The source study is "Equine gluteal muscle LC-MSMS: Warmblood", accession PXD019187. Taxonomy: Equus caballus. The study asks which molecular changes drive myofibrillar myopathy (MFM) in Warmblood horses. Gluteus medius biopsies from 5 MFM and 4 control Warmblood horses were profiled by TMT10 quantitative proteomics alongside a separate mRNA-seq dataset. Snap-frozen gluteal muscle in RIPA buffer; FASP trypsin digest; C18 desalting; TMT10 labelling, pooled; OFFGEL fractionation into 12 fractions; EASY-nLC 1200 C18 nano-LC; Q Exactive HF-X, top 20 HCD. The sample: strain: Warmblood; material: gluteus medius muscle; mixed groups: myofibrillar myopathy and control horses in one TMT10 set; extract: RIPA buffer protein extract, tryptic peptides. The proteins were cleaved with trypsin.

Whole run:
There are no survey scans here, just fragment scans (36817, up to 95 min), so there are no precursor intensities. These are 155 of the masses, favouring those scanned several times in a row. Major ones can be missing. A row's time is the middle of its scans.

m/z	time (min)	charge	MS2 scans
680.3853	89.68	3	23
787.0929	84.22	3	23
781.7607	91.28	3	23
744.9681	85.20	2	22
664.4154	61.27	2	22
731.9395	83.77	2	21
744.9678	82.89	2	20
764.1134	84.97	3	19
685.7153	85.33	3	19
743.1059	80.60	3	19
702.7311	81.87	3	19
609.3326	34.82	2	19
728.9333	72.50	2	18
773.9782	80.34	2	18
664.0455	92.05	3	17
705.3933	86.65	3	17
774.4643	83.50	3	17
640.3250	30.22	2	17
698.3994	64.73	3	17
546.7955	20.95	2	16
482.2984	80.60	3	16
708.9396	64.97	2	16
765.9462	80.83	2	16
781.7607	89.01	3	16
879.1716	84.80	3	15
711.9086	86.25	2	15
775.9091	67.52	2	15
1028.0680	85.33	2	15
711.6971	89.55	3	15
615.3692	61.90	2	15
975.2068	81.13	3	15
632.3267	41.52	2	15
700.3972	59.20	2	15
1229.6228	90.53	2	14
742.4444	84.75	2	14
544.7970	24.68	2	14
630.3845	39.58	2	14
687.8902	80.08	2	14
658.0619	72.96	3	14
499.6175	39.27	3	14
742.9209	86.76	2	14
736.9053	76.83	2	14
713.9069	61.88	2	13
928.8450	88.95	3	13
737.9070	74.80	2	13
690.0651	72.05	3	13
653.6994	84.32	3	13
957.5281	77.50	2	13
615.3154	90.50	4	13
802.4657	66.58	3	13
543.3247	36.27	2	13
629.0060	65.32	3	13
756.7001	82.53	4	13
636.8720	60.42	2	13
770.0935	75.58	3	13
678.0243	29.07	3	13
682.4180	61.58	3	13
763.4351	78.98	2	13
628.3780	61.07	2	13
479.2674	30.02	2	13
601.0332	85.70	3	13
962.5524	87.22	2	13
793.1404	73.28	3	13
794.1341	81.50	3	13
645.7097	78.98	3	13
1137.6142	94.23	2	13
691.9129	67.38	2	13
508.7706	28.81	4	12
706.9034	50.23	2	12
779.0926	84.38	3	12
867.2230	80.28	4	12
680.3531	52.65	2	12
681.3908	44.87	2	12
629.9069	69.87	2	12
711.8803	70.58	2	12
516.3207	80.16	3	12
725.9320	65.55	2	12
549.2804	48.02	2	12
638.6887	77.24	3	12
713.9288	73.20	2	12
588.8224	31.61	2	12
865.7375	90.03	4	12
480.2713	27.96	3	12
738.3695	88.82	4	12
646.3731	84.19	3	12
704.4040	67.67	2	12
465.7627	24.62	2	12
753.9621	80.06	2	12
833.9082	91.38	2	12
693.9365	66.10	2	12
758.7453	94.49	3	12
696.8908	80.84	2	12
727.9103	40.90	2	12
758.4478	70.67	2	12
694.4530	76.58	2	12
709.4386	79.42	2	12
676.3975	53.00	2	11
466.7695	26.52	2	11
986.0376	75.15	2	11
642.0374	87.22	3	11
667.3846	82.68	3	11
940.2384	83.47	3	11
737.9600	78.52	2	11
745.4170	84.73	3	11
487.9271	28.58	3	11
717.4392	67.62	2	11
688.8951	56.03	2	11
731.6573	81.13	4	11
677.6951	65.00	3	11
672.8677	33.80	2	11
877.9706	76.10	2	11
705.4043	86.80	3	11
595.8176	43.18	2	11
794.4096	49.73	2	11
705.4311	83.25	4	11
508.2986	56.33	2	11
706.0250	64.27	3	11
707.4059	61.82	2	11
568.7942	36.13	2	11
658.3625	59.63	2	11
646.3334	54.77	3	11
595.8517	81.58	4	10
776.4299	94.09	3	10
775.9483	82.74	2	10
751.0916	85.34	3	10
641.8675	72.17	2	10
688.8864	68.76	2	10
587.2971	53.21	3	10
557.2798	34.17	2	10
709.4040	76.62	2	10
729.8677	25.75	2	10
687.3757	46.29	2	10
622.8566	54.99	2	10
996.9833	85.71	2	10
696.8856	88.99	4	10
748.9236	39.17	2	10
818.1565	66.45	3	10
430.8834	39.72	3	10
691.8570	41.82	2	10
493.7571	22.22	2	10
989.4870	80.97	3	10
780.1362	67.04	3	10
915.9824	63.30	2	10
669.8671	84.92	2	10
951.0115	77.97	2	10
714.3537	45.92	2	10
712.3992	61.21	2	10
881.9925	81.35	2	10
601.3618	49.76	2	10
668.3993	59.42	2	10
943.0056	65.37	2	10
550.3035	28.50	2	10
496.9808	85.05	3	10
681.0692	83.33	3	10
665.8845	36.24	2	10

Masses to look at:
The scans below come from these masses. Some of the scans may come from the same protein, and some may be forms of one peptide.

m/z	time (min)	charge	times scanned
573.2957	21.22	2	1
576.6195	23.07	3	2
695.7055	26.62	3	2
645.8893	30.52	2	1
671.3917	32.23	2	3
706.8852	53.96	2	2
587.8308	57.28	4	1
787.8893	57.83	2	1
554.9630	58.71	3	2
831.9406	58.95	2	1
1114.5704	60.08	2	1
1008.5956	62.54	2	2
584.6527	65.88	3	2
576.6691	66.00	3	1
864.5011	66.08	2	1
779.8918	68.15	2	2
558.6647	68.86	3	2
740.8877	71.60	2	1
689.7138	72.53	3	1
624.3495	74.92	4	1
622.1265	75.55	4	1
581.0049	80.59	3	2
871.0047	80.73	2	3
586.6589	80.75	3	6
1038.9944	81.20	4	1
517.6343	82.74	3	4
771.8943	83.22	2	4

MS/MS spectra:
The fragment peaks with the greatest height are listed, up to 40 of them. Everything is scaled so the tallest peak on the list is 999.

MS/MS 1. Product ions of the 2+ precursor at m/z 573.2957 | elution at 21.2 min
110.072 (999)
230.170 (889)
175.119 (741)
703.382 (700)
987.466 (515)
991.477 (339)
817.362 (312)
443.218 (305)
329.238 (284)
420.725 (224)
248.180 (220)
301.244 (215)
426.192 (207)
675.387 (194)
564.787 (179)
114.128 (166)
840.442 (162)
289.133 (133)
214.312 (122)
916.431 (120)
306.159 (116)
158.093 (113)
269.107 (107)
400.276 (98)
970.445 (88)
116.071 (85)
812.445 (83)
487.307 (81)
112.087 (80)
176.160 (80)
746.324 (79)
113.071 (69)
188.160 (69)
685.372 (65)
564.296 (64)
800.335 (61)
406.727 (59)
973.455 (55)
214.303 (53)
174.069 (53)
Fragment annotation: 110.07 -> imm. H | 112.09 -> imm. R-NH3 | 158.09 -> y1-NH3 | 175.12 -> y1 | 230.17 -> tag ion | 269.11 -> int HM | 289.13 -> y2-NH3 | 301.24 -> a1 | 306.16 -> y2 | 329.24 -> b1 | 400.28 -> b2 | 420.73 -> b6²⁺ | 426.19 -> y3-NH3 | 443.22 -> y3 | 487.31 -> b3 | 564.30 -> precursor-H2O²⁺ | 564.79 -> precursor-NH3²⁺ | 675.39 -> a5 | 685.37 -> b5-H2O | 703.38 -> b5 | 746.32 -> y6 | 800.34 -> y7-NH3 | 812.45 -> a6 | 817.36 -> y7 | 840.44 -> b6
Peptide call: [TMT6plex]-VASSEHMR
Probability: 99%
Protein: Myomesin 2 (MYOM2, F7AS17)

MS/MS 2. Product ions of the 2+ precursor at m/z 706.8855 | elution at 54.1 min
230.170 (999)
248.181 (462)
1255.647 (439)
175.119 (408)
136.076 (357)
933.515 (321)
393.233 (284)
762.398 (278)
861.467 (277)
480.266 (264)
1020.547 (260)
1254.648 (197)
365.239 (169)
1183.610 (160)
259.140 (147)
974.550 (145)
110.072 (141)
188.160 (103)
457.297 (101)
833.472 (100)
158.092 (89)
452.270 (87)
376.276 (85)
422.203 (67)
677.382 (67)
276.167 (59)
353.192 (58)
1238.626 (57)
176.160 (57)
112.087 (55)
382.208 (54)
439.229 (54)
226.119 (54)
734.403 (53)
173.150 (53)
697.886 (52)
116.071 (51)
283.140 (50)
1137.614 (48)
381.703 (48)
Fragment annotation: 112.09 -> imm. R-NH3 | 136.08 -> imm. Y | 158.09 -> y1-NH3 | 175.12 -> y1 | 226.12 -> int PQ | 230.17 -> tag ion | 259.14 -> y2-NH3 | 276.17 -> y2 | 283.14 -> int PQG | 365.24 -> a1 | 382.21 -> int PQGV | 393.23 -> b1 | 422.20 -> y3-NH3 | 439.23 -> y3 | 452.27 -> a2 | 480.27 -> b2 | 697.89 -> precursor-H2O²⁺ | 734.40 -> a5 | 762.40 -> b5 | 833.47 -> a6 | 861.47 -> b6 | 933.52 -> y8 | 974.55 -> b7 | 1020.55 -> y9 | 1137.61 -> b8
Peptide call: [TMT6plex]-YSPQGVLYTR
Probability: 99%
Protein: Aldehyde oxidase 1 (F7DBR0)

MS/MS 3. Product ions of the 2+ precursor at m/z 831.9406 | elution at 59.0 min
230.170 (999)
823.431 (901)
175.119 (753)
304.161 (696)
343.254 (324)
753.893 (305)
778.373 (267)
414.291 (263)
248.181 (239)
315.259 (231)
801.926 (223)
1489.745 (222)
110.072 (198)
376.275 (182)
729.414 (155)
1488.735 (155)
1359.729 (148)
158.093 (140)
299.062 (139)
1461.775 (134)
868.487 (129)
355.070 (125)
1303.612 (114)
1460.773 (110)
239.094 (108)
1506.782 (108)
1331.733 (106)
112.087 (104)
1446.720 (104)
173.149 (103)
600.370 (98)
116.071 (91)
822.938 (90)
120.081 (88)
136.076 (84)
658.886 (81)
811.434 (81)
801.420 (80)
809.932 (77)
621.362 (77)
Fragment annotation: 112.09 -> imm. R-NH3 | 120.08 -> imm. F | 158.09 -> y1-NH3 | 175.12 -> y1 | 230.17 -> tag ion | 304.16 -> y2 | 315.26 -> a1 | 343.25 -> b1 | 414.29 -> b2 | 600.37 -> b3 | 729.41 -> b4 | 778.37 -> y6 | 822.94 -> precursor-H2O²⁺ | 823.43 -> precursor-NH3²⁺ | 868.49 -> b5-NH3 | 1303.61 -> y10-NH3 | 1331.73 -> a9 | 1359.73 -> b9
Peptide call: [TMT6plex]-LAWERPTFEER
Probability: 99%
Protein: Myomesin 2 (MYOM2, F7AS17)

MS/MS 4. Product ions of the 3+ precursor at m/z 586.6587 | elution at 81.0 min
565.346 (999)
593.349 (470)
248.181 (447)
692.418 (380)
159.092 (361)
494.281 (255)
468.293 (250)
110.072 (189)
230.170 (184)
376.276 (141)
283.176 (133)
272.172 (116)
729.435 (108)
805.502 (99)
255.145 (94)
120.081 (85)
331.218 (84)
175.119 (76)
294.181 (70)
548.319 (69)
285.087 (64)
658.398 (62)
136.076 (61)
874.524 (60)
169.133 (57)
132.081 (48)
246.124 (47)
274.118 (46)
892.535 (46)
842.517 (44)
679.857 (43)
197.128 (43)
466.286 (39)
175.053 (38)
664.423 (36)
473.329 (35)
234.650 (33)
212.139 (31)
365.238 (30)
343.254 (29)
Fragment annotation: 136.08 -> imm. Y | 159.09 -> imm. W | 169.13 -> int PV-CO | 175.12 -> y1 | 197.13 -> int PV | 230.17 -> tag ion | 234.65 -> y4²⁺ | 246.12 -> int SW-CO | 255.15 -> y2-NH3 | 272.17 -> y2 | 274.12 -> int SW | 283.18 -> y5²⁺ | 294.18 -> int PPV | 331.22 -> b1 | 466.29 -> a2 | 468.29 -> y4 | 494.28 -> b2 | 548.32 -> y5-NH3 | 565.35 -> y5 | 593.35 -> b3 | 664.42 -> a4 | 692.42 -> b4 | 805.50 -> b5 | 874.52 -> b6-H2O | 892.54 -> b6
Peptide call: [TMT6plex]-TYVVLSWDPPVPR
Probability: 99%
Protein: Myomesin 2 (MYOM2, F7AS17)

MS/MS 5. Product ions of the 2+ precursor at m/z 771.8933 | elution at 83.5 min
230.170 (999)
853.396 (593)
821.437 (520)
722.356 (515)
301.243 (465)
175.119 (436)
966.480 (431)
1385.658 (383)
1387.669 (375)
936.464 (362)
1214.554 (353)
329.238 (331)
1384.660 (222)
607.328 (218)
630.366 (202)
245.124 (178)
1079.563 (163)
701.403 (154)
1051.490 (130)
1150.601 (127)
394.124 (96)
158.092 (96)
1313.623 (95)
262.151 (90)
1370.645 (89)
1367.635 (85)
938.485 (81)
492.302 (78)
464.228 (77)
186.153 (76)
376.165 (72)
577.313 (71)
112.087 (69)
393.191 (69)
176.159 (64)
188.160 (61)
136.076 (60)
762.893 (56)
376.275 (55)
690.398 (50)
Fragment annotation: 112.09 -> imm. R-NH3 | 136.08 -> imm. Y | 158.09 -> y1-NH3 | 175.12 -> y1 | 230.17 -> tag ion | 245.12 -> y2-NH3 | 262.15 -> y2 | 301.24 -> a1 | 329.24 -> b1 | 376.17 -> y3-NH3 | 393.19 -> y3 | 394.12 -> int YDD | 464.23 -> y4 | 492.30 -> b2 | 577.31 -> y5 | 607.33 -> b3 | 690.40 -> y6 | 722.36 -> b4 | 762.89 -> precursor-H2O²⁺ | 821.44 -> y7 | 853.40 -> b5 | 936.46 -> y8 | 938.49 -> a6 | 966.48 -> b6 | 1051.49 -> y9 | 1079.56 -> b7 | 1150.60 -> b8 | 1214.55 -> y10
Peptide call: [TMT6plex]-VYDDMILAMSR
Probability: 99%
Protein: Myomesin 2 (MYOM2, F7AS17)

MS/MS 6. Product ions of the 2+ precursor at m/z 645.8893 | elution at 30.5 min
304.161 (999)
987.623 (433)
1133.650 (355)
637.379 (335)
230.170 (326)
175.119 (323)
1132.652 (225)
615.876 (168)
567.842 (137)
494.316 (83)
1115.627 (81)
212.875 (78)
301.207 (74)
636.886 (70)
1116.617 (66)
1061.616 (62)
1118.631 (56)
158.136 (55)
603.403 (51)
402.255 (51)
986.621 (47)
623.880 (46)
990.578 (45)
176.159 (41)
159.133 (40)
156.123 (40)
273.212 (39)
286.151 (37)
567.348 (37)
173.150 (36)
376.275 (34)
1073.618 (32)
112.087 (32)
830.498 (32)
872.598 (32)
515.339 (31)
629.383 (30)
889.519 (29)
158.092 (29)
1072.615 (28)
Fragment annotation: 112.09 -> imm. R-NH3 | 158.09 -> y1-NH3 | 175.12 -> y1 | 230.17 -> tag ion | 273.21 -> a1 | 286.15 -> y2-H2O | 301.21 -> b1 | 304.16 -> y2 | 402.26 -> b2 | 494.32 -> b5²⁺ | 515.34 -> b3 | 636.89 -> precursor-H2O²⁺ | 637.38 -> precursor-NH3²⁺ | 872.60 -> b4 | 987.62 -> b5 | 990.58 -> y6
Peptide call: [TMT6plex]-ATLK[TMT6plex]DER
Probability: 99%
Protein: Myomesin 2 (MYOM2, F7AS17)

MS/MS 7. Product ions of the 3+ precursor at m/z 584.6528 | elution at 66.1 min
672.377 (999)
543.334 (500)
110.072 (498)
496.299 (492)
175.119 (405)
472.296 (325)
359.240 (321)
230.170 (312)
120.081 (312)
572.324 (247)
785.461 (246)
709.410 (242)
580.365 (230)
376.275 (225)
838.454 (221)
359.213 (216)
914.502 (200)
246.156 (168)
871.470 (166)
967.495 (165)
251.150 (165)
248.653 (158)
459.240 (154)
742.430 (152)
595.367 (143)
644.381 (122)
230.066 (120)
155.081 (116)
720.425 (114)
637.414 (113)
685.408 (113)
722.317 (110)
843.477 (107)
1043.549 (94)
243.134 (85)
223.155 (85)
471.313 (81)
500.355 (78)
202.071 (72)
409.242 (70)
Fragment annotation: 110.07 -> imm. H | 175.12 -> y1 | 223.16 -> int HL-CO | 230.17 -> tag ion | 243.13 -> int EL | 246.16 -> y2 | 248.65 -> y4²⁺ | 251.15 -> int HL | 359.21 -> b1 | 359.24 -> y3 | 472.30 -> b2 | 496.30 -> y4 | 543.33 -> b3 | 595.37 -> y5 | 644.38 -> a4 | 672.38 -> b4 | 709.41 -> y6 | 785.46 -> b5 | 838.45 -> y7 | 914.50 -> b6 | 967.50 -> y8 | 1043.55 -> b7
Peptide call: [TMT6plex]-ELAELEENVHLAR
Probability: 99%
Protein: Myomesin 2 (MYOM2, F7AS17)

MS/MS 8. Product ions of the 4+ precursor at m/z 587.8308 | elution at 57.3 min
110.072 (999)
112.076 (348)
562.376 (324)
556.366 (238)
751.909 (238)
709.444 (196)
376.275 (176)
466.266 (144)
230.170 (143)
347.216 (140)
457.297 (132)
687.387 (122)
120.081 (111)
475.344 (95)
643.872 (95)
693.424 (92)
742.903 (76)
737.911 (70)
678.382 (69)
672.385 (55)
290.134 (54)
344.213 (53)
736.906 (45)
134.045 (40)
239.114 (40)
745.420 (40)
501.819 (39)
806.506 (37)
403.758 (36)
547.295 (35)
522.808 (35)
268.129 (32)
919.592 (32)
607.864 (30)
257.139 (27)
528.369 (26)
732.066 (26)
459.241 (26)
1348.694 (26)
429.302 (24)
Fragment annotation: 110.07 -> imm. H | 120.08 -> imm. F | 230.17 -> tag ion | 344.21 -> b1 | 376.28 -> y1 | 459.24 -> b2 | 466.27 -> b4²⁺ | 475.34 -> y2 | 522.81 -> b5²⁺ | 547.30 -> b10³⁺ | 562.38 -> y3 | 643.87 -> b7²⁺ | 678.38 -> b8-H2O²⁺ | 687.39 -> b8²⁺ | 709.44 -> y4 | 742.90 -> b9-H2O²⁺ | 751.91 -> b9²⁺
Peptide call: [TMT6plex]-NDK[TMT6plex]DIELSEHFSVK[TMT6plex]
Probability: 99%
Protein: Myomesin 2 (MYOM2, F7AS17)

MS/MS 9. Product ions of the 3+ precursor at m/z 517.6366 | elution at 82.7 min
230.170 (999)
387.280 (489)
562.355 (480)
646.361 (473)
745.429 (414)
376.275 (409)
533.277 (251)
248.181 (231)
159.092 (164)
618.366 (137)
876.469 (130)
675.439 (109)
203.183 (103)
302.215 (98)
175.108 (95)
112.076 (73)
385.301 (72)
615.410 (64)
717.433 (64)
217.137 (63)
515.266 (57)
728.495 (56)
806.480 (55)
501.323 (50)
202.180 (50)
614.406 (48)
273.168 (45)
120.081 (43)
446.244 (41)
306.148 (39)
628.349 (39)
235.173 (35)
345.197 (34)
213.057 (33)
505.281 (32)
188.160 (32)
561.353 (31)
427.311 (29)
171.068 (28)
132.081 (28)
Fragment annotation: 159.09 -> imm. W | 230.17 -> tag ion | 273.17 -> y2-NH3²⁺ | 345.20 -> b1 | 376.28 -> y1 | 446.24 -> b2 | 505.28 -> a3 | 515.27 -> b3-H2O | 533.28 -> b3 | 562.36 -> y2 | 618.37 -> a4 | 628.35 -> b4-H2O | 646.36 -> b4 | 675.44 -> y3 | 717.43 -> a5 | 745.43 -> b5 | 806.48 -> y4 | 876.47 -> b6
Peptide call: [TMT6plex]-DTSLVMLWK[TMT6plex]
Probability: 99%
Protein: Myomesin 2 (MYOM2, F7AS17)

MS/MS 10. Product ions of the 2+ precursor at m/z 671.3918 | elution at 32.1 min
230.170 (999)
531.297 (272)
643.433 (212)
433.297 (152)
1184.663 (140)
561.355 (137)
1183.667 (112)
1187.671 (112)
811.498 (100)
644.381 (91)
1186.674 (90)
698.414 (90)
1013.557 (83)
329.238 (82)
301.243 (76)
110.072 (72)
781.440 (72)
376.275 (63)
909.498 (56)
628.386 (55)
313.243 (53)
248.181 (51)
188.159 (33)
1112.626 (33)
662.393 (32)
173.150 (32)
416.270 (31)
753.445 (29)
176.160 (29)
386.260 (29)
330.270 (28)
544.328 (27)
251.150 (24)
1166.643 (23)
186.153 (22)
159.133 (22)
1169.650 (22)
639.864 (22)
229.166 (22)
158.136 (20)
Fragment annotation: 110.07 -> imm. H | 230.17 -> tag ion | 301.24 -> a1 | 329.24 -> b1 | 376.28 -> y1 | 416.27 -> b2 | 433.30 -> y2 | 531.30 -> b3 | 544.33 -> y3-NH3 | 561.36 -> y3 | 644.38 -> b4 | 662.39 -> precursor-H2O²⁺ | 698.41 -> y4 | 753.45 -> a5 | 781.44 -> b5 | 811.50 -> y5 | 909.50 -> b6 | 1013.56 -> y7
Peptide call: [TMT6plex]-VSDLHQGK[TMT6plex]
Probability: 99%
Protein: Myomesin 2 (MYOM2, F7AS17)

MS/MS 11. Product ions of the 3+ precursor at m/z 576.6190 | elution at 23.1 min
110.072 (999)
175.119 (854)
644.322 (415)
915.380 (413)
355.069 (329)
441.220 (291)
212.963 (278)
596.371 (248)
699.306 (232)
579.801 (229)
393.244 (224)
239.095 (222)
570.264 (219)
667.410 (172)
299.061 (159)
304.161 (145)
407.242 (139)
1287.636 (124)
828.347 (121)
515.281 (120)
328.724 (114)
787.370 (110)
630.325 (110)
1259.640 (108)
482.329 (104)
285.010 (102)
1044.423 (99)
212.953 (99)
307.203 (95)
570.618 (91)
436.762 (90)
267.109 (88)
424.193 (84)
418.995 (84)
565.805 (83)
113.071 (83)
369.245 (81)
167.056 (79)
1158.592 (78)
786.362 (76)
Fragment annotation: 110.07 -> imm. H | 175.12 -> y1 | 267.11 -> int EH | 304.16 -> y2 | 307.20 -> b3²⁺ | 407.24 -> b5²⁺ | 424.19 -> y3-NH3 | 441.22 -> y3 | 482.33 -> b2-NH3 | 515.28 -> b7²⁺ | 570.26 -> y4 | 570.62 -> precursor-H2O³⁺ | 579.80 -> b8²⁺ | 596.37 -> b3-NH3 | 644.32 -> b9²⁺ | 667.41 -> b4-NH3 | 699.31 -> y5 | 828.35 -> y6 | 915.38 -> y7 | 1044.42 -> y8 | 1158.59 -> b8 | 1259.64 -> a9 | 1287.64 -> b9
Peptide call: [TMT6plex]-RLNAESEEEHER
Probability: 99%
Protein: Myomesin 2 (MYOM2, F7AS17)

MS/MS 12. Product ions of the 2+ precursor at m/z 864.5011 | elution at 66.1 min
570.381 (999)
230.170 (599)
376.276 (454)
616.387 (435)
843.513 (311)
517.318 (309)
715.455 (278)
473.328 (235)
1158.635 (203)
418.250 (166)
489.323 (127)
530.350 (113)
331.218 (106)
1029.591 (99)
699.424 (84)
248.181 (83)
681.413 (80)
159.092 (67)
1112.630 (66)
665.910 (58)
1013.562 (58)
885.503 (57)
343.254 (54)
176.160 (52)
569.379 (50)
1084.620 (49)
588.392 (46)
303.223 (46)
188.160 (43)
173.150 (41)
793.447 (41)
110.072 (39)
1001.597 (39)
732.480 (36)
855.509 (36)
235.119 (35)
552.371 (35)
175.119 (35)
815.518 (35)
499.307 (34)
Fragment annotation: 159.09 -> imm. W | 230.17 -> tag ion | 303.22 -> a1 | 331.22 -> b1 | 376.28 -> y1 | 418.25 -> b2 | 473.33 -> y2 | 489.32 -> a3 | 499.31 -> b3-H2O | 517.32 -> b3 | 552.37 -> y3-H2O | 570.38 -> y3 | 588.39 -> a4 | 616.39 -> b4 | 681.41 -> y4-H2O | 699.42 -> y4 | 715.46 -> b5 | 815.52 -> a6 | 843.51 -> b6 | 855.51 -> precursor-H2O²⁺ | 885.50 -> y5 | 1001.60 -> a7 | 1013.56 -> y6 | 1029.59 -> b7 | 1112.63 -> y7 | 1158.64 -> b8
Peptide call: [TMT6plex]-TSVVVQWEPPK[TMT6plex]
Probability: 99%
Protein: Myomesin 2 (MYOM2, F7AS17)

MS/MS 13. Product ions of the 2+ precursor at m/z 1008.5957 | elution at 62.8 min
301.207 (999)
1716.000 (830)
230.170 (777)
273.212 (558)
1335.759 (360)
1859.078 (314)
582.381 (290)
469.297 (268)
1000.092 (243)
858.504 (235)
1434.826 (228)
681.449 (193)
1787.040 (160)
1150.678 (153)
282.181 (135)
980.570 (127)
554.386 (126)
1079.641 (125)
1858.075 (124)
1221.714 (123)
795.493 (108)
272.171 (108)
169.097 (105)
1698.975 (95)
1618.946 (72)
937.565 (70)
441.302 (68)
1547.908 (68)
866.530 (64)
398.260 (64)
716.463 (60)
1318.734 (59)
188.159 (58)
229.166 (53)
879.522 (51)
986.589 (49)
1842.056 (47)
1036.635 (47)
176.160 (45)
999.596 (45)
Fragment annotation: 230.17 -> tag ion | 272.17 -> y2 | 999.60 -> precursor-H2O²⁺ | 1000.09 -> precursor-NH3²⁺ | 1842.06 -> b14
Peptide call: [TMT6plex]-TNHVIRRLELSVPPR
Probability: 60%
Protein: Ras-related protein Rab-18 (RAB18, A0A3Q2KIZ6), if the peptide is right

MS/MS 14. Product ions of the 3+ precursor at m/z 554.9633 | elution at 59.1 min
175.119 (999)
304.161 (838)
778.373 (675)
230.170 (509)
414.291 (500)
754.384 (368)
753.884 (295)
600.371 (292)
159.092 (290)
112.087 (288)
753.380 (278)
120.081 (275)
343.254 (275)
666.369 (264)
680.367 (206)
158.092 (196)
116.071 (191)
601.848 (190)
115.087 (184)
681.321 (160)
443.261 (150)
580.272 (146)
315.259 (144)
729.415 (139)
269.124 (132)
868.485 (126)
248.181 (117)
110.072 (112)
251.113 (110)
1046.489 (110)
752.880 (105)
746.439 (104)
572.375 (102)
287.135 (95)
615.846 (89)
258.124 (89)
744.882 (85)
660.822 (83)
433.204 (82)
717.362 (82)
The same neutral mass as scan 3, in a different charge state and at about the same time. Recurring here: that scan's b1, b2, b3, b4, y1, y2 and y6.
Fragment annotation: 112.09 -> imm. R-NH3 | 120.08 -> imm. F | 158.09 -> y1-NH3 | 159.09 -> imm. W | 175.12 -> y1 | 230.17 -> tag ion | 258.12 -> int AW | 287.14 -> y2-NH3 | 304.16 -> y2 | 315.26 -> a1 | 343.25 -> b1 | 414.29 -> b2 | 433.20 -> y3 | 443.26 -> b5²⁺ | 572.38 -> a3 | 580.27 -> y4 | 600.37 -> b3 | 615.85 -> b8²⁺ | 660.82 -> y10²⁺ | 680.37 -> b9²⁺ | 681.32 -> y5 | 729.42 -> b4 | 744.88 -> b10²⁺ | 778.37 -> y6 | 868.49 -> b5-NH3 | 1046.49 -> y8-NH3
Peptide call: [TMT6plex]-LAWERPTFEER
Probability: 99%
Protein: Myomesin 2 (MYOM2, F7AS17)

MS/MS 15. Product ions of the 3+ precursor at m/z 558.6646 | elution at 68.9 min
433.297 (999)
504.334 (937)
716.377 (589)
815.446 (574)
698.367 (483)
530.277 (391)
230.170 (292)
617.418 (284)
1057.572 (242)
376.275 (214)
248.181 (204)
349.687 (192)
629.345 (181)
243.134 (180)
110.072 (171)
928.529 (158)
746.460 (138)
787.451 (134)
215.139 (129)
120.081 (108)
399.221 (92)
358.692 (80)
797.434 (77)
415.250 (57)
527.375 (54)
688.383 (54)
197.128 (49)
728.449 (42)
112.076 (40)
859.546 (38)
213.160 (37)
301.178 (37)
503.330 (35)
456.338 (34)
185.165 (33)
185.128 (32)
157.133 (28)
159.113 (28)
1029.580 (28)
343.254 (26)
Fragment annotation: 157.13 -> int IA-CO | 185.13 -> int IA | 185.17 -> int VL-CO | 213.16 -> int VL | 215.14 -> int LE-CO | 230.17 -> tag ion | 243.13 -> int LE | 376.28 -> y1 | 415.25 -> b2 | 433.30 -> y2 | 504.33 -> y3 | 530.28 -> b3 | 617.42 -> y4 | 629.35 -> b4 | 688.38 -> a5 | 698.37 -> b5-H2O | 716.38 -> b5 | 728.45 -> y5-H2O | 746.46 -> y5 | 787.45 -> a6 | 797.43 -> b6-H2O | 815.45 -> b6 | 859.55 -> y6 | 928.53 -> b7 | 1029.58 -> a8 | 1057.57 -> b8
Peptide call: [TMT6plex]-GQDVSVLEIAGK[TMT6plex]
Probability: 99%
Protein: Myomesin 2 (MYOM2, F7AS17)

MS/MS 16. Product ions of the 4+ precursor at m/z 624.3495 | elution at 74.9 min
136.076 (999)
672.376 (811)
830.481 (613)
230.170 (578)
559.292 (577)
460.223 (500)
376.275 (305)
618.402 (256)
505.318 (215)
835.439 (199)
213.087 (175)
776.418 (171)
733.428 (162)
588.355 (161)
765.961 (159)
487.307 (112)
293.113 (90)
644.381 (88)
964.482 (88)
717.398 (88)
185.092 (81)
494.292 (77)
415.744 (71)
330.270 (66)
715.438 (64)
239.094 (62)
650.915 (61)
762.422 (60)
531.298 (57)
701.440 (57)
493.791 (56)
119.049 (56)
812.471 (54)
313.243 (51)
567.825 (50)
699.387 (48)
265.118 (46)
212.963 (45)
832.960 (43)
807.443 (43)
Fragment annotation: 136.08 -> imm. Y | 185.09 -> int PD-CO | 213.09 -> int PD | 230.17 -> tag ion | 265.12 -> int YE-CO | 293.11 -> int YE | 376.28 -> y1 | 415.74 -> y5²⁺ | 460.22 -> b2 | 487.31 -> y2-H2O | 505.32 -> y2 | 531.30 -> a3 | 559.29 -> b3 | 588.36 -> int TEK[TMT6plex] | 618.40 -> y3 | 644.38 -> a4 | 650.92 -> y7²⁺ | 672.38 -> b4 | 701.44 -> int TEK[TMT6plex]L | 715.44 -> y8²⁺ | 717.40 -> y14³⁺ | 733.43 -> y4 | 765.96 -> y9²⁺ | 776.42 -> b9²⁺ | 807.44 -> a5 | 812.47 -> y5-H2O | 830.48 -> y5 | 832.96 -> b10²⁺ | 835.44 -> b5 | 964.48 -> b6
Peptide call: [TMT6plex]-DDVLYETEK[TMT6plex]LPDLEK[TMT6plex]
Probability: 99%
Protein: Myomesin 2 (MYOM2, F7AS17)

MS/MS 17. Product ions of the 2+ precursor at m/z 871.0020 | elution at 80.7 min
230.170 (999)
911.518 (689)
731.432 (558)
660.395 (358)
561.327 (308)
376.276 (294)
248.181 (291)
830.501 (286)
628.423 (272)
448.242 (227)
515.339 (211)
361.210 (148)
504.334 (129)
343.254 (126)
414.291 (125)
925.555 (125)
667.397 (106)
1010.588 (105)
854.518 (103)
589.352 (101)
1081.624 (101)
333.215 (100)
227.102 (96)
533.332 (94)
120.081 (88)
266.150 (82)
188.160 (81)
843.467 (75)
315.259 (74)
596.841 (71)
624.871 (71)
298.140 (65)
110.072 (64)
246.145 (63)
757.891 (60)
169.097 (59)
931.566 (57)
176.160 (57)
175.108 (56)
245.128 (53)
Fragment annotation: 120.08 -> imm. F | 230.17 -> tag ion | 245.13 -> int PF | 333.22 -> a1 | 361.21 -> b1 | 376.28 -> y1 | 448.24 -> b2 | 504.33 -> y2 | 533.33 -> a3 | 561.33 -> b3 | 660.40 -> b4 | 667.40 -> y3 | 731.43 -> b5 | 830.50 -> b6 | 911.52 -> y5 | 1010.59 -> y6 | 1081.62 -> y7
Peptide call: [TMT6plex]-MSLVAVPFYQK[TMT6plex]
Probability: 99%
Protein: Myomesin 2 (MYOM2, F7AS17)

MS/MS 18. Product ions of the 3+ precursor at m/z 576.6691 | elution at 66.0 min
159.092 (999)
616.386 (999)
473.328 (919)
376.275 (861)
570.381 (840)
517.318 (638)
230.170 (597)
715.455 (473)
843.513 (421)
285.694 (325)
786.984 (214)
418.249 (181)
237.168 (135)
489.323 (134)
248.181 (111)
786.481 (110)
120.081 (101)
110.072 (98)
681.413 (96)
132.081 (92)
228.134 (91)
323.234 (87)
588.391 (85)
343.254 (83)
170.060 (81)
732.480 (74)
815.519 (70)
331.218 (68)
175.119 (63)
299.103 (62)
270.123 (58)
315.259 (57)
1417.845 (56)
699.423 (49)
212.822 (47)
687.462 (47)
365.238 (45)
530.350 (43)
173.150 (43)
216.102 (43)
The same neutral mass as scan 12, at another charge and at about the same time. Recurring here: that scan's b3, b4, b5, b6, y1, y2, y3 and y4.
Fragment annotation: 159.09 -> imm. W | 228.13 -> int VQ | 230.17 -> tag ion | 237.17 -> y2²⁺ | 285.69 -> y3²⁺ | 331.22 -> b1 | 376.28 -> y1 | 418.25 -> b2 | 473.33 -> y2 | 489.32 -> a3 | 517.32 -> b3 | 570.38 -> y3 | 588.39 -> a4 | 616.39 -> b4 | 681.41 -> y4-H2O | 687.46 -> a5 | 699.42 -> y4 | 715.46 -> b5 | 815.52 -> a6 | 843.51 -> b6
Peptide call: [TMT6plex]-TSVVVQWEPPK[TMT6plex]
Probability: 99%
Protein: Myomesin 2 (MYOM2, F7AS17)

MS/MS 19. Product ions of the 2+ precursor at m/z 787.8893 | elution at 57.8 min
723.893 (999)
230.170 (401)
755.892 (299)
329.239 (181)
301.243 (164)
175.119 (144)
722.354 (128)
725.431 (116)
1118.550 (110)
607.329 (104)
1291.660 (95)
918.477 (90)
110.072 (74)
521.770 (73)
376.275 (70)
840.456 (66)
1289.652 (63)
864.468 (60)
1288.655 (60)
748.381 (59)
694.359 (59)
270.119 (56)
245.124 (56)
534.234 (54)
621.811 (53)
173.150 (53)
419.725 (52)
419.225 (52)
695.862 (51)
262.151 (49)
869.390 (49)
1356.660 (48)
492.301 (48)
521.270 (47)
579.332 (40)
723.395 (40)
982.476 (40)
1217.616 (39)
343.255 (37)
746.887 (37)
Against scan 5, the neutral mass is about 31.99 Da heavier. Shared peaks include scan 5's b1, b2, b3, b4, y1 and y2.
Fragment annotation: 175.12 -> y1 | 230.17 -> tag ion | 245.12 -> y2-NH3 | 262.15 -> y2 | 301.24 -> a1 | 329.24 -> b1 | 492.30 -> b2 | 579.33 -> a3 | 607.33 -> b3 | 694.36 -> a4 | 722.35 -> b4 | 755.89 -> precursor-CH4SO²⁺ | 869.39 -> b5 | 918.48 -> b6-CH4SO | 982.48 -> b6
Peptide call: [TMT6plex]-VYDDM[Oxidation]ILAM[Oxidation]SR
Probability: 99%
Protein: Myomesin 2 (MYOM2, F7AS17)

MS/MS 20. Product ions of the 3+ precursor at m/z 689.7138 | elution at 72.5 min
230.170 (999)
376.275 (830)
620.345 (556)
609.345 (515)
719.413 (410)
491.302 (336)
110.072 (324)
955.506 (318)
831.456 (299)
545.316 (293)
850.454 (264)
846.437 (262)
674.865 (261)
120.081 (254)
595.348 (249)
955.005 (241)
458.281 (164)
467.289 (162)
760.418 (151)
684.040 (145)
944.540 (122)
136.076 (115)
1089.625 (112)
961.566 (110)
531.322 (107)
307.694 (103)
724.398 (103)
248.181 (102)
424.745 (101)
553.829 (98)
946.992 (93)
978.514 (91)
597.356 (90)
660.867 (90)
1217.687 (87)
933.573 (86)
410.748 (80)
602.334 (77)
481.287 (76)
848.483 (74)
Fragment annotation: 136.08 -> imm. Y | 230.17 -> tag ion | 307.69 -> b3²⁺ | 376.28 -> y1 | 424.75 -> b5²⁺ | 458.28 -> b2 | 481.29 -> b6²⁺ | 491.30 -> y2 | 545.32 -> b7²⁺ | 597.36 -> b3-NH3 | 602.33 -> y3-H2O | 609.35 -> b8²⁺ | 620.35 -> y3 | 674.87 -> b9²⁺ | 684.04 -> precursor-NH3³⁺ | 719.41 -> y4 | 724.40 -> b10²⁺ | 760.42 -> b4-NH3 | 831.46 -> b5-NH3 | 846.44 -> b12²⁺ | 848.48 -> b5 | 850.45 -> y5 | 933.57 -> a6 | 944.54 -> b6-NH3 | 961.57 -> b6 | 978.51 -> y6 | 1089.63 -> b7 | 1217.69 -> b8
Peptide call: [TMT6plex]-LDRYAIQQMVEDK[TMT6plex]
Probability: 99%
Protein: Myomesin 2 (MYOM2, F7AS17)

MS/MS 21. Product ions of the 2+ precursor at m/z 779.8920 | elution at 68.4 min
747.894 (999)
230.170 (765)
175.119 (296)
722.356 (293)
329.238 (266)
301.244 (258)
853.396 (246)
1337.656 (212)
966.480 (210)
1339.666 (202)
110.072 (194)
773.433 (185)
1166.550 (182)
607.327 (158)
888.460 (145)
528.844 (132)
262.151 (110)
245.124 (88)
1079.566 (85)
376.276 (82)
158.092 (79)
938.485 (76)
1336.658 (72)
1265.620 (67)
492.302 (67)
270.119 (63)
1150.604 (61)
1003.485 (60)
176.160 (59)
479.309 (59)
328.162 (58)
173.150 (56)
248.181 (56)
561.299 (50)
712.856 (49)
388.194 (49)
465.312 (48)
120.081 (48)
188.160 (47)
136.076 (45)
Relative to scan 19, this peptide measures about 15.99 Da lighter. The peaks in common include that scan's b1, b2, b3, b4, y1 and y2. Shifted by that mass: that scan's b5 to 853.40, b6 to 966.48.
Fragment annotation: 136.08 -> imm. Y | 158.09 -> y1-NH3 | 175.12 -> y1 | 230.17 -> tag ion | 245.12 -> y2-NH3 | 262.15 -> y2 | 301.24 -> a1 | 329.24 -> b1 | 492.30 -> b2 | 607.33 -> b3 | 722.36 -> b4 | 747.89 -> precursor-CH4SO²⁺ | 773.43 -> y7-CH4SO | 853.40 -> b5 | 888.46 -> y8-CH4SO | 938.49 -> a6 | 966.48 -> b6 | 1003.49 -> y9-CH4SO | 1079.57 -> b7 | 1150.60 -> b8 | 1166.55 -> y10-CH4SO
Peptide call: [TMT6plex]-VYDDMILAM[Oxidation]SR
Probability: 99%
Protein: Myomesin 2 (MYOM2, F7AS17)

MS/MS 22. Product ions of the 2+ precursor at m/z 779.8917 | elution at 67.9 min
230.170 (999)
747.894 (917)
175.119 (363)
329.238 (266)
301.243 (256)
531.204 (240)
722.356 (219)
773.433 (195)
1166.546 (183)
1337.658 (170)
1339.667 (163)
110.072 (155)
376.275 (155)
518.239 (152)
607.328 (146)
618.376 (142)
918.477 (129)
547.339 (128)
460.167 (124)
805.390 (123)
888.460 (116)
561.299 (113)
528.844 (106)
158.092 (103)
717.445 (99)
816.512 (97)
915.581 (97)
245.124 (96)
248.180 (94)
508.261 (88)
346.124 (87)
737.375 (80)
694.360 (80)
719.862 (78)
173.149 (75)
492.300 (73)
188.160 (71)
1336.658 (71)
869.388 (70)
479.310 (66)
Same precursor as scan 21. A modification may sit on another residue here, which would move the fragments between the two sites. Recurring here: that scan's b1, b2, b3, b4 and y1.
Fragment annotation: 158.09 -> y1-NH3 | 175.12 -> y1 | 230.17 -> tag ion | 245.12 -> y2-NH3 | 301.24 -> a1 | 329.24 -> b1 | 492.30 -> b2 | 607.33 -> b3 | 694.36 -> a4 | 722.36 -> b4 | 747.89 -> precursor-CH4SO²⁺ | 773.43 -> y7-CH4SO | 805.39 -> b5-CH4SO | 869.39 -> b5 | 888.46 -> y8-CH4SO | 918.48 -> b6-CH4SO | 1166.55 -> y10-CH4SO
Peptide call: [TMT6plex]-VYDDM[Oxidation]ILAMSR
Probability: 98%
Protein: Myomesin 2 (MYOM2, F7AS17)

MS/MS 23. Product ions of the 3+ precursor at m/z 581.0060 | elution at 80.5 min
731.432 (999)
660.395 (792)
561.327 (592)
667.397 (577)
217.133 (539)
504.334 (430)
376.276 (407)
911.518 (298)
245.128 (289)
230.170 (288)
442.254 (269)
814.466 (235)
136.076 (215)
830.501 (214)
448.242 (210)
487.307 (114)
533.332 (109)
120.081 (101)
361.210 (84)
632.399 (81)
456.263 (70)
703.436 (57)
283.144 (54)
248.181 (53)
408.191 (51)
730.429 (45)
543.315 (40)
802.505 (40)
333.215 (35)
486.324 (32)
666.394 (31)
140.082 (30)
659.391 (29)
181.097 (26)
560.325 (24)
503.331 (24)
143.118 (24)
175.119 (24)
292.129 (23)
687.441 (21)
The same neutral mass as scan 17, in a different charge state and at about the same time. The peaks in common include scan 17's b3, b4, b5, b6, y1, y2, y3 and y5.
Fragment annotation: 120.08 -> imm. F | 136.08 -> imm. Y | 217.13 -> int PF-CO | 230.17 -> tag ion | 245.13 -> int PF | 292.13 -> int YQ | 333.22 -> a1 | 361.21 -> b1 | 376.28 -> y1 | 408.19 -> int PFY | 448.24 -> b2 | 456.26 -> y5²⁺ | 486.32 -> y2-H2O | 487.31 -> y2-NH3 | 504.33 -> y2 | 533.33 -> a3 | 543.32 -> b3-H2O | 561.33 -> b3 | 632.40 -> a4 | 660.40 -> b4 | 667.40 -> y3 | 703.44 -> a5 | 731.43 -> b5 | 802.51 -> a6 | 814.47 -> y4 | 830.50 -> b6 | 911.52 -> y5
Peptide call: [TMT6plex]-MSLVAVPFYQK[TMT6plex]
Probability: 99%
Protein: Myomesin 2 (MYOM2, F7AS17)

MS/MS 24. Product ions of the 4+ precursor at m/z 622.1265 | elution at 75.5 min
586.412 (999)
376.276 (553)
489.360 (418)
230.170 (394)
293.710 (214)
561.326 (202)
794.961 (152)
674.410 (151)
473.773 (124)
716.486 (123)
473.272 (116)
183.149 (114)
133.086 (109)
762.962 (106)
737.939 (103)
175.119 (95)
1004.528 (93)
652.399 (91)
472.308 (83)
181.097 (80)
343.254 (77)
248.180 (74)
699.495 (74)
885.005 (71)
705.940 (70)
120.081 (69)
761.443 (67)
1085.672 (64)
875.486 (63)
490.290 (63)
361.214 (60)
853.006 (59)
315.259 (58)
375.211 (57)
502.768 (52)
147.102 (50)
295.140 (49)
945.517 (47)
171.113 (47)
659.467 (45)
Fragment annotation: 230.17 -> tag ion | 293.71 -> y3²⁺ | 315.26 -> a1 | 343.25 -> b1 | 376.28 -> y1 | 472.31 -> int K[TMT6plex]N | 489.36 -> y2 | 490.29 -> b2 | 561.33 -> b3 | 586.41 -> y3 | 674.41 -> b4 | 699.50 -> y4 | 737.94 -> b9²⁺ | 761.44 -> b5 | 794.96 -> b10²⁺ | 875.49 -> b6 | 885.01 -> b12-H2O²⁺ | 1004.53 -> b7
Peptide call: [TMT6plex]-LM[Oxidation]ALSNEIK[TMT6plex]NPTIPLK[TMT6plex]
Probability: 99%
Protein: Myomesin 2 (MYOM2, F7AS17)

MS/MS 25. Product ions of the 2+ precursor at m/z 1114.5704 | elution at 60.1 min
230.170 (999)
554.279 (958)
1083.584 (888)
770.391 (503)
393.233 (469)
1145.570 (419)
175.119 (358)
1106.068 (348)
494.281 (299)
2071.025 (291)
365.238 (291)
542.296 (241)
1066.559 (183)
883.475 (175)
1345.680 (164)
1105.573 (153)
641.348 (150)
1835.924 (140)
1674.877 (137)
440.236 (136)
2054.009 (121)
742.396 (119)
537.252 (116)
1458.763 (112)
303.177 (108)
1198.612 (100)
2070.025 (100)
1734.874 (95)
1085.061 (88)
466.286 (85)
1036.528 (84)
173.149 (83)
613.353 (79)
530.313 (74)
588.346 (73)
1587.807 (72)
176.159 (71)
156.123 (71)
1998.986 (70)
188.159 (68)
Fragment annotation: 175.12 -> y1 | 230.17 -> tag ion | 303.18 -> y2 | 365.24 -> a1 | 393.23 -> b1 | 440.24 -> y3 | 466.29 -> a2 | 494.28 -> b2 | 530.31 -> int DGK[TMT6plex] | 537.25 -> y4-NH3 | 542.30 -> y7²⁺ | 554.28 -> y4 | 613.35 -> a3 | 641.35 -> b3 | 742.40 -> a4 | 770.39 -> b4 | 883.48 -> b5 | 1066.56 -> y7-NH3 | 1083.58 -> y7 | 1105.57 -> precursor-H2O²⁺ | 1106.07 -> precursor-NH3²⁺ | 1145.57 -> b7 | 1198.61 -> y8 | 1345.68 -> y9 | 1458.76 -> y10 | 1587.81 -> y11 | 1674.88 -> b10 | 1734.87 -> y12 | 1835.92 -> y13
Peptide call: [TMT6plex]-YTFEIFDGK[TMT6plex]DNHQR
Probability: 99%
Protein: Myomesin 2 (MYOM2, F7AS17)

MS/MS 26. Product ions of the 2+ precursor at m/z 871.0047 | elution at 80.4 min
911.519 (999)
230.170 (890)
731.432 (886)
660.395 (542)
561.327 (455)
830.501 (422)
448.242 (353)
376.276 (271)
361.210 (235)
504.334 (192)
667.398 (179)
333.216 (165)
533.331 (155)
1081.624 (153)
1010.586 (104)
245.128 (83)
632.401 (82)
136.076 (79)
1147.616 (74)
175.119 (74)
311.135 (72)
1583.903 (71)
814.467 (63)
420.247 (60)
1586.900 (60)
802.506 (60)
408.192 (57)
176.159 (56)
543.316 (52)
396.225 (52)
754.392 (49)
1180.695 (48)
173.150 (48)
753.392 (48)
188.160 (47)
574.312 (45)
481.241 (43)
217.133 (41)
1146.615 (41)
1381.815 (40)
Same neutral mass as scan 23, in a different charge state and at about the same time. The peaks in common include that scan's b4, b5, b6, y1, y2, y3, y4 and y5.
Fragment annotation: 136.08 -> imm. Y | 217.13 -> int PF-CO | 230.17 -> tag ion | 245.13 -> int PF | 311.14 -> int FY | 333.22 -> a1 | 361.21 -> b1 | 376.28 -> y1 | 408.19 -> int PFY | 420.25 -> a2 | 448.24 -> b2 | 504.33 -> y2 | 533.33 -> a3 | 543.32 -> b3-H2O | 561.33 -> b3 | 632.40 -> a4 | 660.40 -> b4 | 667.40 -> y3 | 731.43 -> b5 | 802.51 -> a6 | 814.47 -> y4 | 830.50 -> b6 | 911.52 -> y5 | 1010.59 -> y6 | 1081.62 -> y7 | 1180.70 -> y8
Peptide call: [TMT6plex]-MSLVAVPFYQK[TMT6plex]
Probability: 99%
Protein: Myomesin 2 (MYOM2, F7AS17)

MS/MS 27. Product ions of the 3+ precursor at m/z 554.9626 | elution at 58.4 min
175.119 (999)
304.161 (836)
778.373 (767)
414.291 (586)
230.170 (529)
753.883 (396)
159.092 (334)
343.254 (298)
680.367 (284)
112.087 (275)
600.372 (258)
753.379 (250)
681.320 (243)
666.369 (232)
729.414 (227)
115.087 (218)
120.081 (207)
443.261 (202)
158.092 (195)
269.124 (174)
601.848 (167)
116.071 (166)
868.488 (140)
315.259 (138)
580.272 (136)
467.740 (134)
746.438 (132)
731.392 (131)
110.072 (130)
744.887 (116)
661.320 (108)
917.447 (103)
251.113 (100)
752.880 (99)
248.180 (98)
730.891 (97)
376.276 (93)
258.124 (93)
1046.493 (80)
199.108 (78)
Same neutral mass as scan 3, in a different charge state. Recurring here: that scan's b1, b2, b3, b4, y1, y2 and y6.
Fragment annotation: 112.09 -> imm. R-NH3 | 120.08 -> imm. F | 158.09 -> y1-NH3 | 159.09 -> imm. W | 175.12 -> y1 | 199.11 -> int PT | 230.17 -> tag ion | 258.12 -> int AW | 304.16 -> y2 | 315.26 -> a1 | 343.25 -> b1 | 414.29 -> b2 | 443.26 -> b5²⁺ | 467.74 -> y7²⁺ | 580.27 -> y4 | 600.37 -> b3 | 680.37 -> b9²⁺ | 681.32 -> y5 | 729.41 -> b4 | 744.89 -> b10²⁺ | 778.37 -> y6 | 868.49 -> b5-NH3 | 917.45 -> y7-NH3 | 1046.49 -> y8-NH3
Peptide call: [TMT6plex]-LAWERPTFEER
Probability: 99%
Protein: Myomesin 2 (MYOM2, F7AS17)

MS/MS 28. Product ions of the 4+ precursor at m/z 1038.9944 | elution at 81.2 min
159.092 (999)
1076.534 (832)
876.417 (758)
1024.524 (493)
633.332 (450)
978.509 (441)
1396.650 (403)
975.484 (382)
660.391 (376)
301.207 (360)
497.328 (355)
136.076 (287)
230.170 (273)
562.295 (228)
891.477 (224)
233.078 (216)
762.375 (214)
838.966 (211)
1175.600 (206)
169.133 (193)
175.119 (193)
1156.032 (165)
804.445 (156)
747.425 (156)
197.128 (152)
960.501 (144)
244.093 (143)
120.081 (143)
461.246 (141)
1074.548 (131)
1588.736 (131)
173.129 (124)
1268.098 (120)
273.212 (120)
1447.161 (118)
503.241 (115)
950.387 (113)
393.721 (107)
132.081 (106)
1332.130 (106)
Fragment annotation: 120.08 -> imm. F | 136.08 -> imm. Y | 159.09 -> imm. W | 169.13 -> int PV-CO | 175.12 -> y1 | 197.13 -> int PV | 230.17 -> tag ion | 244.09 -> int NE | 273.21 -> a1 | 301.21 -> b1 | 461.25 -> y4 | 497.33 -> b3 | 562.30 -> y5 | 633.33 -> y6 | 660.39 -> b4 | 747.43 -> b5 | 762.38 -> y7 | 804.45 -> b6 | 876.42 -> y8 | 891.48 -> b7 | 960.50 -> b8-H2O | 975.48 -> y9 | 978.51 -> b8 | 1076.53 -> y10 | 1156.03 -> y20²⁺ | 1175.60 -> y11 | 1268.10 -> b21²⁺ | 1332.13 -> b23²⁺ | 1396.65 -> b24²⁺
Peptide call: [TMT6plex]-APVYSGSSPVSGYFVDYREEDAGEWVTVNEATTANR
Probability: 99%
Protein: Myomesin 2 (MYOM2, F7AS17)

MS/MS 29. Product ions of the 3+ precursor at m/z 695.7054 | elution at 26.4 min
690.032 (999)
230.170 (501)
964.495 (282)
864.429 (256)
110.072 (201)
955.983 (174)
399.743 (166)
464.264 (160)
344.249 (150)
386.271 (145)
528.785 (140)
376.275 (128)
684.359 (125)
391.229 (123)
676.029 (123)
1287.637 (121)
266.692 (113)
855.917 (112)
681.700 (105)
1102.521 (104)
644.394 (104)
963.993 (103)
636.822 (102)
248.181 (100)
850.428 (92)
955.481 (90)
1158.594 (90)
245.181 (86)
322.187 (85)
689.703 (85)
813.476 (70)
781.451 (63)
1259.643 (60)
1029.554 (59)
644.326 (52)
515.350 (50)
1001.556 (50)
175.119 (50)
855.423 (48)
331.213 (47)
Compared with scan 11, this peptide measures about 357.26 Da heavier. Shared peaks include that scan's b8, b9 and b9²⁺.
Fragment annotation: 110.07 -> imm. H | 230.17 -> tag ion | 266.69 -> y2²⁺ | 331.21 -> y3²⁺ | 376.28 -> y1 | 386.27 -> b1 | 391.23 -> y4-NH3²⁺ | 399.74 -> y4²⁺ | 464.26 -> y5²⁺ | 515.35 -> y2-NH3 | 528.79 -> y6²⁺ | 636.82 -> y8²⁺ | 644.33 -> b9²⁺ | 644.39 -> y3-NH3 | 689.70 -> precursor-H2O³⁺ | 690.03 -> precursor-NH3³⁺ | 781.45 -> y4-NH3 | 813.48 -> b5 | 850.43 -> y12²⁺ | 855.42 -> b12²⁺ | 1001.56 -> a7 | 1029.55 -> b7 | 1158.59 -> b8 | 1259.64 -> a9 | 1287.64 -> b9
Peptide call: [TMT6plex]-RLNAESEEEHERK[TMT6plex]
Probability: 99%
Protein: Myomesin 2 (MYOM2, F7AS17)

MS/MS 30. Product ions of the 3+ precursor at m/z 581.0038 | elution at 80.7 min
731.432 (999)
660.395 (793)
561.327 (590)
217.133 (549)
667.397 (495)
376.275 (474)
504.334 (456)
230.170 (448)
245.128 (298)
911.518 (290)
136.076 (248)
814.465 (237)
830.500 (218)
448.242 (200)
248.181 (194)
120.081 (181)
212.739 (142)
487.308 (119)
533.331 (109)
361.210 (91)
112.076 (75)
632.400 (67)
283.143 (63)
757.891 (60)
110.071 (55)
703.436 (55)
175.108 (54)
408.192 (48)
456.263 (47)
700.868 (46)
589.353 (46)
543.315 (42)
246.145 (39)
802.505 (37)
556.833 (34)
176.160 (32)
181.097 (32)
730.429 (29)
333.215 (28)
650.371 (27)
The same neutral mass as scan 17, at another charge and at about the same time. Shared peaks include scan 17's b3, b4, b5, b6, y1, y2, y3 and y5.
Fragment annotation: 120.08 -> imm. F | 136.08 -> imm. Y | 217.13 -> int PF-CO | 230.17 -> tag ion | 245.13 -> int PF | 333.22 -> a1 | 361.21 -> b1 | 376.28 -> y1 | 408.19 -> int PFY | 448.24 -> b2 | 456.26 -> y5²⁺ | 487.31 -> y2-NH3 | 504.33 -> y2 | 533.33 -> a3 | 543.32 -> b3-H2O | 561.33 -> b3 | 632.40 -> a4 | 650.37 -> y3-NH3 | 660.40 -> b4 | 667.40 -> y3 | 703.44 -> a5 | 731.43 -> b5 | 802.51 -> a6 | 814.47 -> y4 | 830.50 -> b6 | 911.52 -> y5
Peptide call: [TMT6plex]-MSLVAVPFYQK[TMT6plex]
Probability: 99%
Protein: Myomesin 2 (MYOM2, F7AS17)

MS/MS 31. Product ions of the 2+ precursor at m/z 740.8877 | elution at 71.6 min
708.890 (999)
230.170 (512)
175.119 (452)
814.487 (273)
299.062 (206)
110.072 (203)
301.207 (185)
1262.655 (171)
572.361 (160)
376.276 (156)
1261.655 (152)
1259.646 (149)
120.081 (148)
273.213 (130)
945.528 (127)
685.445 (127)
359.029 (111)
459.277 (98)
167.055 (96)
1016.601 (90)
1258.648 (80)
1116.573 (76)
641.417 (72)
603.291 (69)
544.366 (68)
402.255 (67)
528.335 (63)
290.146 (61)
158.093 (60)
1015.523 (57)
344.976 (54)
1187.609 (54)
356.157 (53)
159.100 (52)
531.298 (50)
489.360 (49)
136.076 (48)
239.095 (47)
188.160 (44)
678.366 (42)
Fragment annotation: 158.09 -> y1-NH3 | 175.12 -> y1 | 230.17 -> tag ion | 273.21 -> a1 | 290.15 -> y2 | 301.21 -> b1 | 402.26 -> b2 | 459.28 -> b3 | 544.37 -> a4 | 572.36 -> b4 | 603.29 -> y5-CH4SO | 685.45 -> b5 | 708.89 -> precursor-CH4SO²⁺ | 814.49 -> b6 | 945.53 -> b7 | 1015.52 -> y9-CH4SO | 1116.57 -> y10-CH4SO
Peptide call: [TMT6plex]-ATGIIEMVM[Oxidation]DR
Probability: 85%
Alternative assignments: [TMT6plex]-ATGIIEM[Oxidation]VMDR (10%)
The doubt is over which residue is modified.
Protein: Myomesin 2 (MYOM2, F7AS17)

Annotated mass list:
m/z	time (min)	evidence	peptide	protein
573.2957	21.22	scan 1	[TMT6plex]-VASSEHMR	MYOM2
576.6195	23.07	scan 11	[TMT6plex]-RLNAESEEEHER	MYOM2
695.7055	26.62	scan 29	[TMT6plex]-RLNAESEEEHERK[TMT6plex]	MYOM2
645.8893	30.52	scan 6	[TMT6plex]-ATLK[TMT6plex]DER	MYOM2
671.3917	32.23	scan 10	[TMT6plex]-VSDLHQGK[TMT6plex]	MYOM2
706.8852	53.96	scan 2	[TMT6plex]-YSPQGVLYTR	Aldehyde oxidase 1 (F7DBR0)
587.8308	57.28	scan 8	[TMT6plex]-NDK[TMT6plex]DIELSEHFSVK[TMT6plex]	MYOM2
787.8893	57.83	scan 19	[TMT6plex]-VYDDM[Oxidation]ILAM[Oxidation]SR	MYOM2
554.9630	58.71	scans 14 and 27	[TMT6plex]-LAWERPTFEER	MYOM2
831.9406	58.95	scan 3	[TMT6plex]-LAWERPTFEER	MYOM2
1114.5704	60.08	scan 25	[TMT6plex]-YTFEIFDGK[TMT6plex]DNHQR	MYOM2
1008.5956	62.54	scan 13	[TMT6plex]-TNHVIRRLELSVPPR (uncertain)	RAB18, if the peptide is right
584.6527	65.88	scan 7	[TMT6plex]-ELAELEENVHLAR	MYOM2
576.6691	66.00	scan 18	[TMT6plex]-TSVVVQWEPPK[TMT6plex]	MYOM2
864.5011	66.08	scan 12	[TMT6plex]-TSVVVQWEPPK[TMT6plex]	MYOM2
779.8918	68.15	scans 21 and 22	[TMT6plex]-VYDDMILAM[Oxidation]SR	MYOM2
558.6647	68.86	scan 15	[TMT6plex]-GQDVSVLEIAGK[TMT6plex]	MYOM2
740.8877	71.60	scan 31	[TMT6plex]-ATGIIEMVM[Oxidation]DR (site uncertain)	MYOM2
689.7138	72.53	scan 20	[TMT6plex]-LDRYAIQQMVEDK[TMT6plex]	MYOM2
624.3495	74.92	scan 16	[TMT6plex]-DDVLYETEK[TMT6plex]LPDLEK[TMT6plex]	MYOM2
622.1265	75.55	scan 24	[TMT6plex]-LM[Oxidation]ALSNEIK[TMT6plex]NPTIPLK[TMT6plex]	MYOM2
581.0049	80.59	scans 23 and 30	[TMT6plex]-MSLVAVPFYQK[TMT6plex]	MYOM2
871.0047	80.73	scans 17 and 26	[TMT6plex]-MSLVAVPFYQK[TMT6plex]	MYOM2
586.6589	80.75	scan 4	[TMT6plex]-TYVVLSWDPPVPR	MYOM2
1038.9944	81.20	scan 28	[TMT6plex]-APVYSGSSPVSGYFVDYREEDAGEWVTVNEATTANR	MYOM2
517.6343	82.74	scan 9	[TMT6plex]-DTSLVMLWK[TMT6plex]	MYOM2
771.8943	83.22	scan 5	[TMT6plex]-VYDDMILAMSR	MYOM2

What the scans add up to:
- Scans 1, 3, 4, 5, 6, 7, 8, 9, 10, 11, 12, 14, 15, 16, 17, 18, 19, 20, 21, 22, 23, 24, 25, 26, 27, 28, 29, 30 and 31: 20 peptides of Myomesin 2 (MYOM2, F7AS17). These scans cover residues 1-11, 74-86, 107-119, 126-149, 525-537, 626-636, 826-870, 874-881, 1004-1019, 1069-1079, 1166-1180, 1200-1218, 1245-1255, 1297-1304, 1327-1340 and 1407-1420 of its 1488 residues.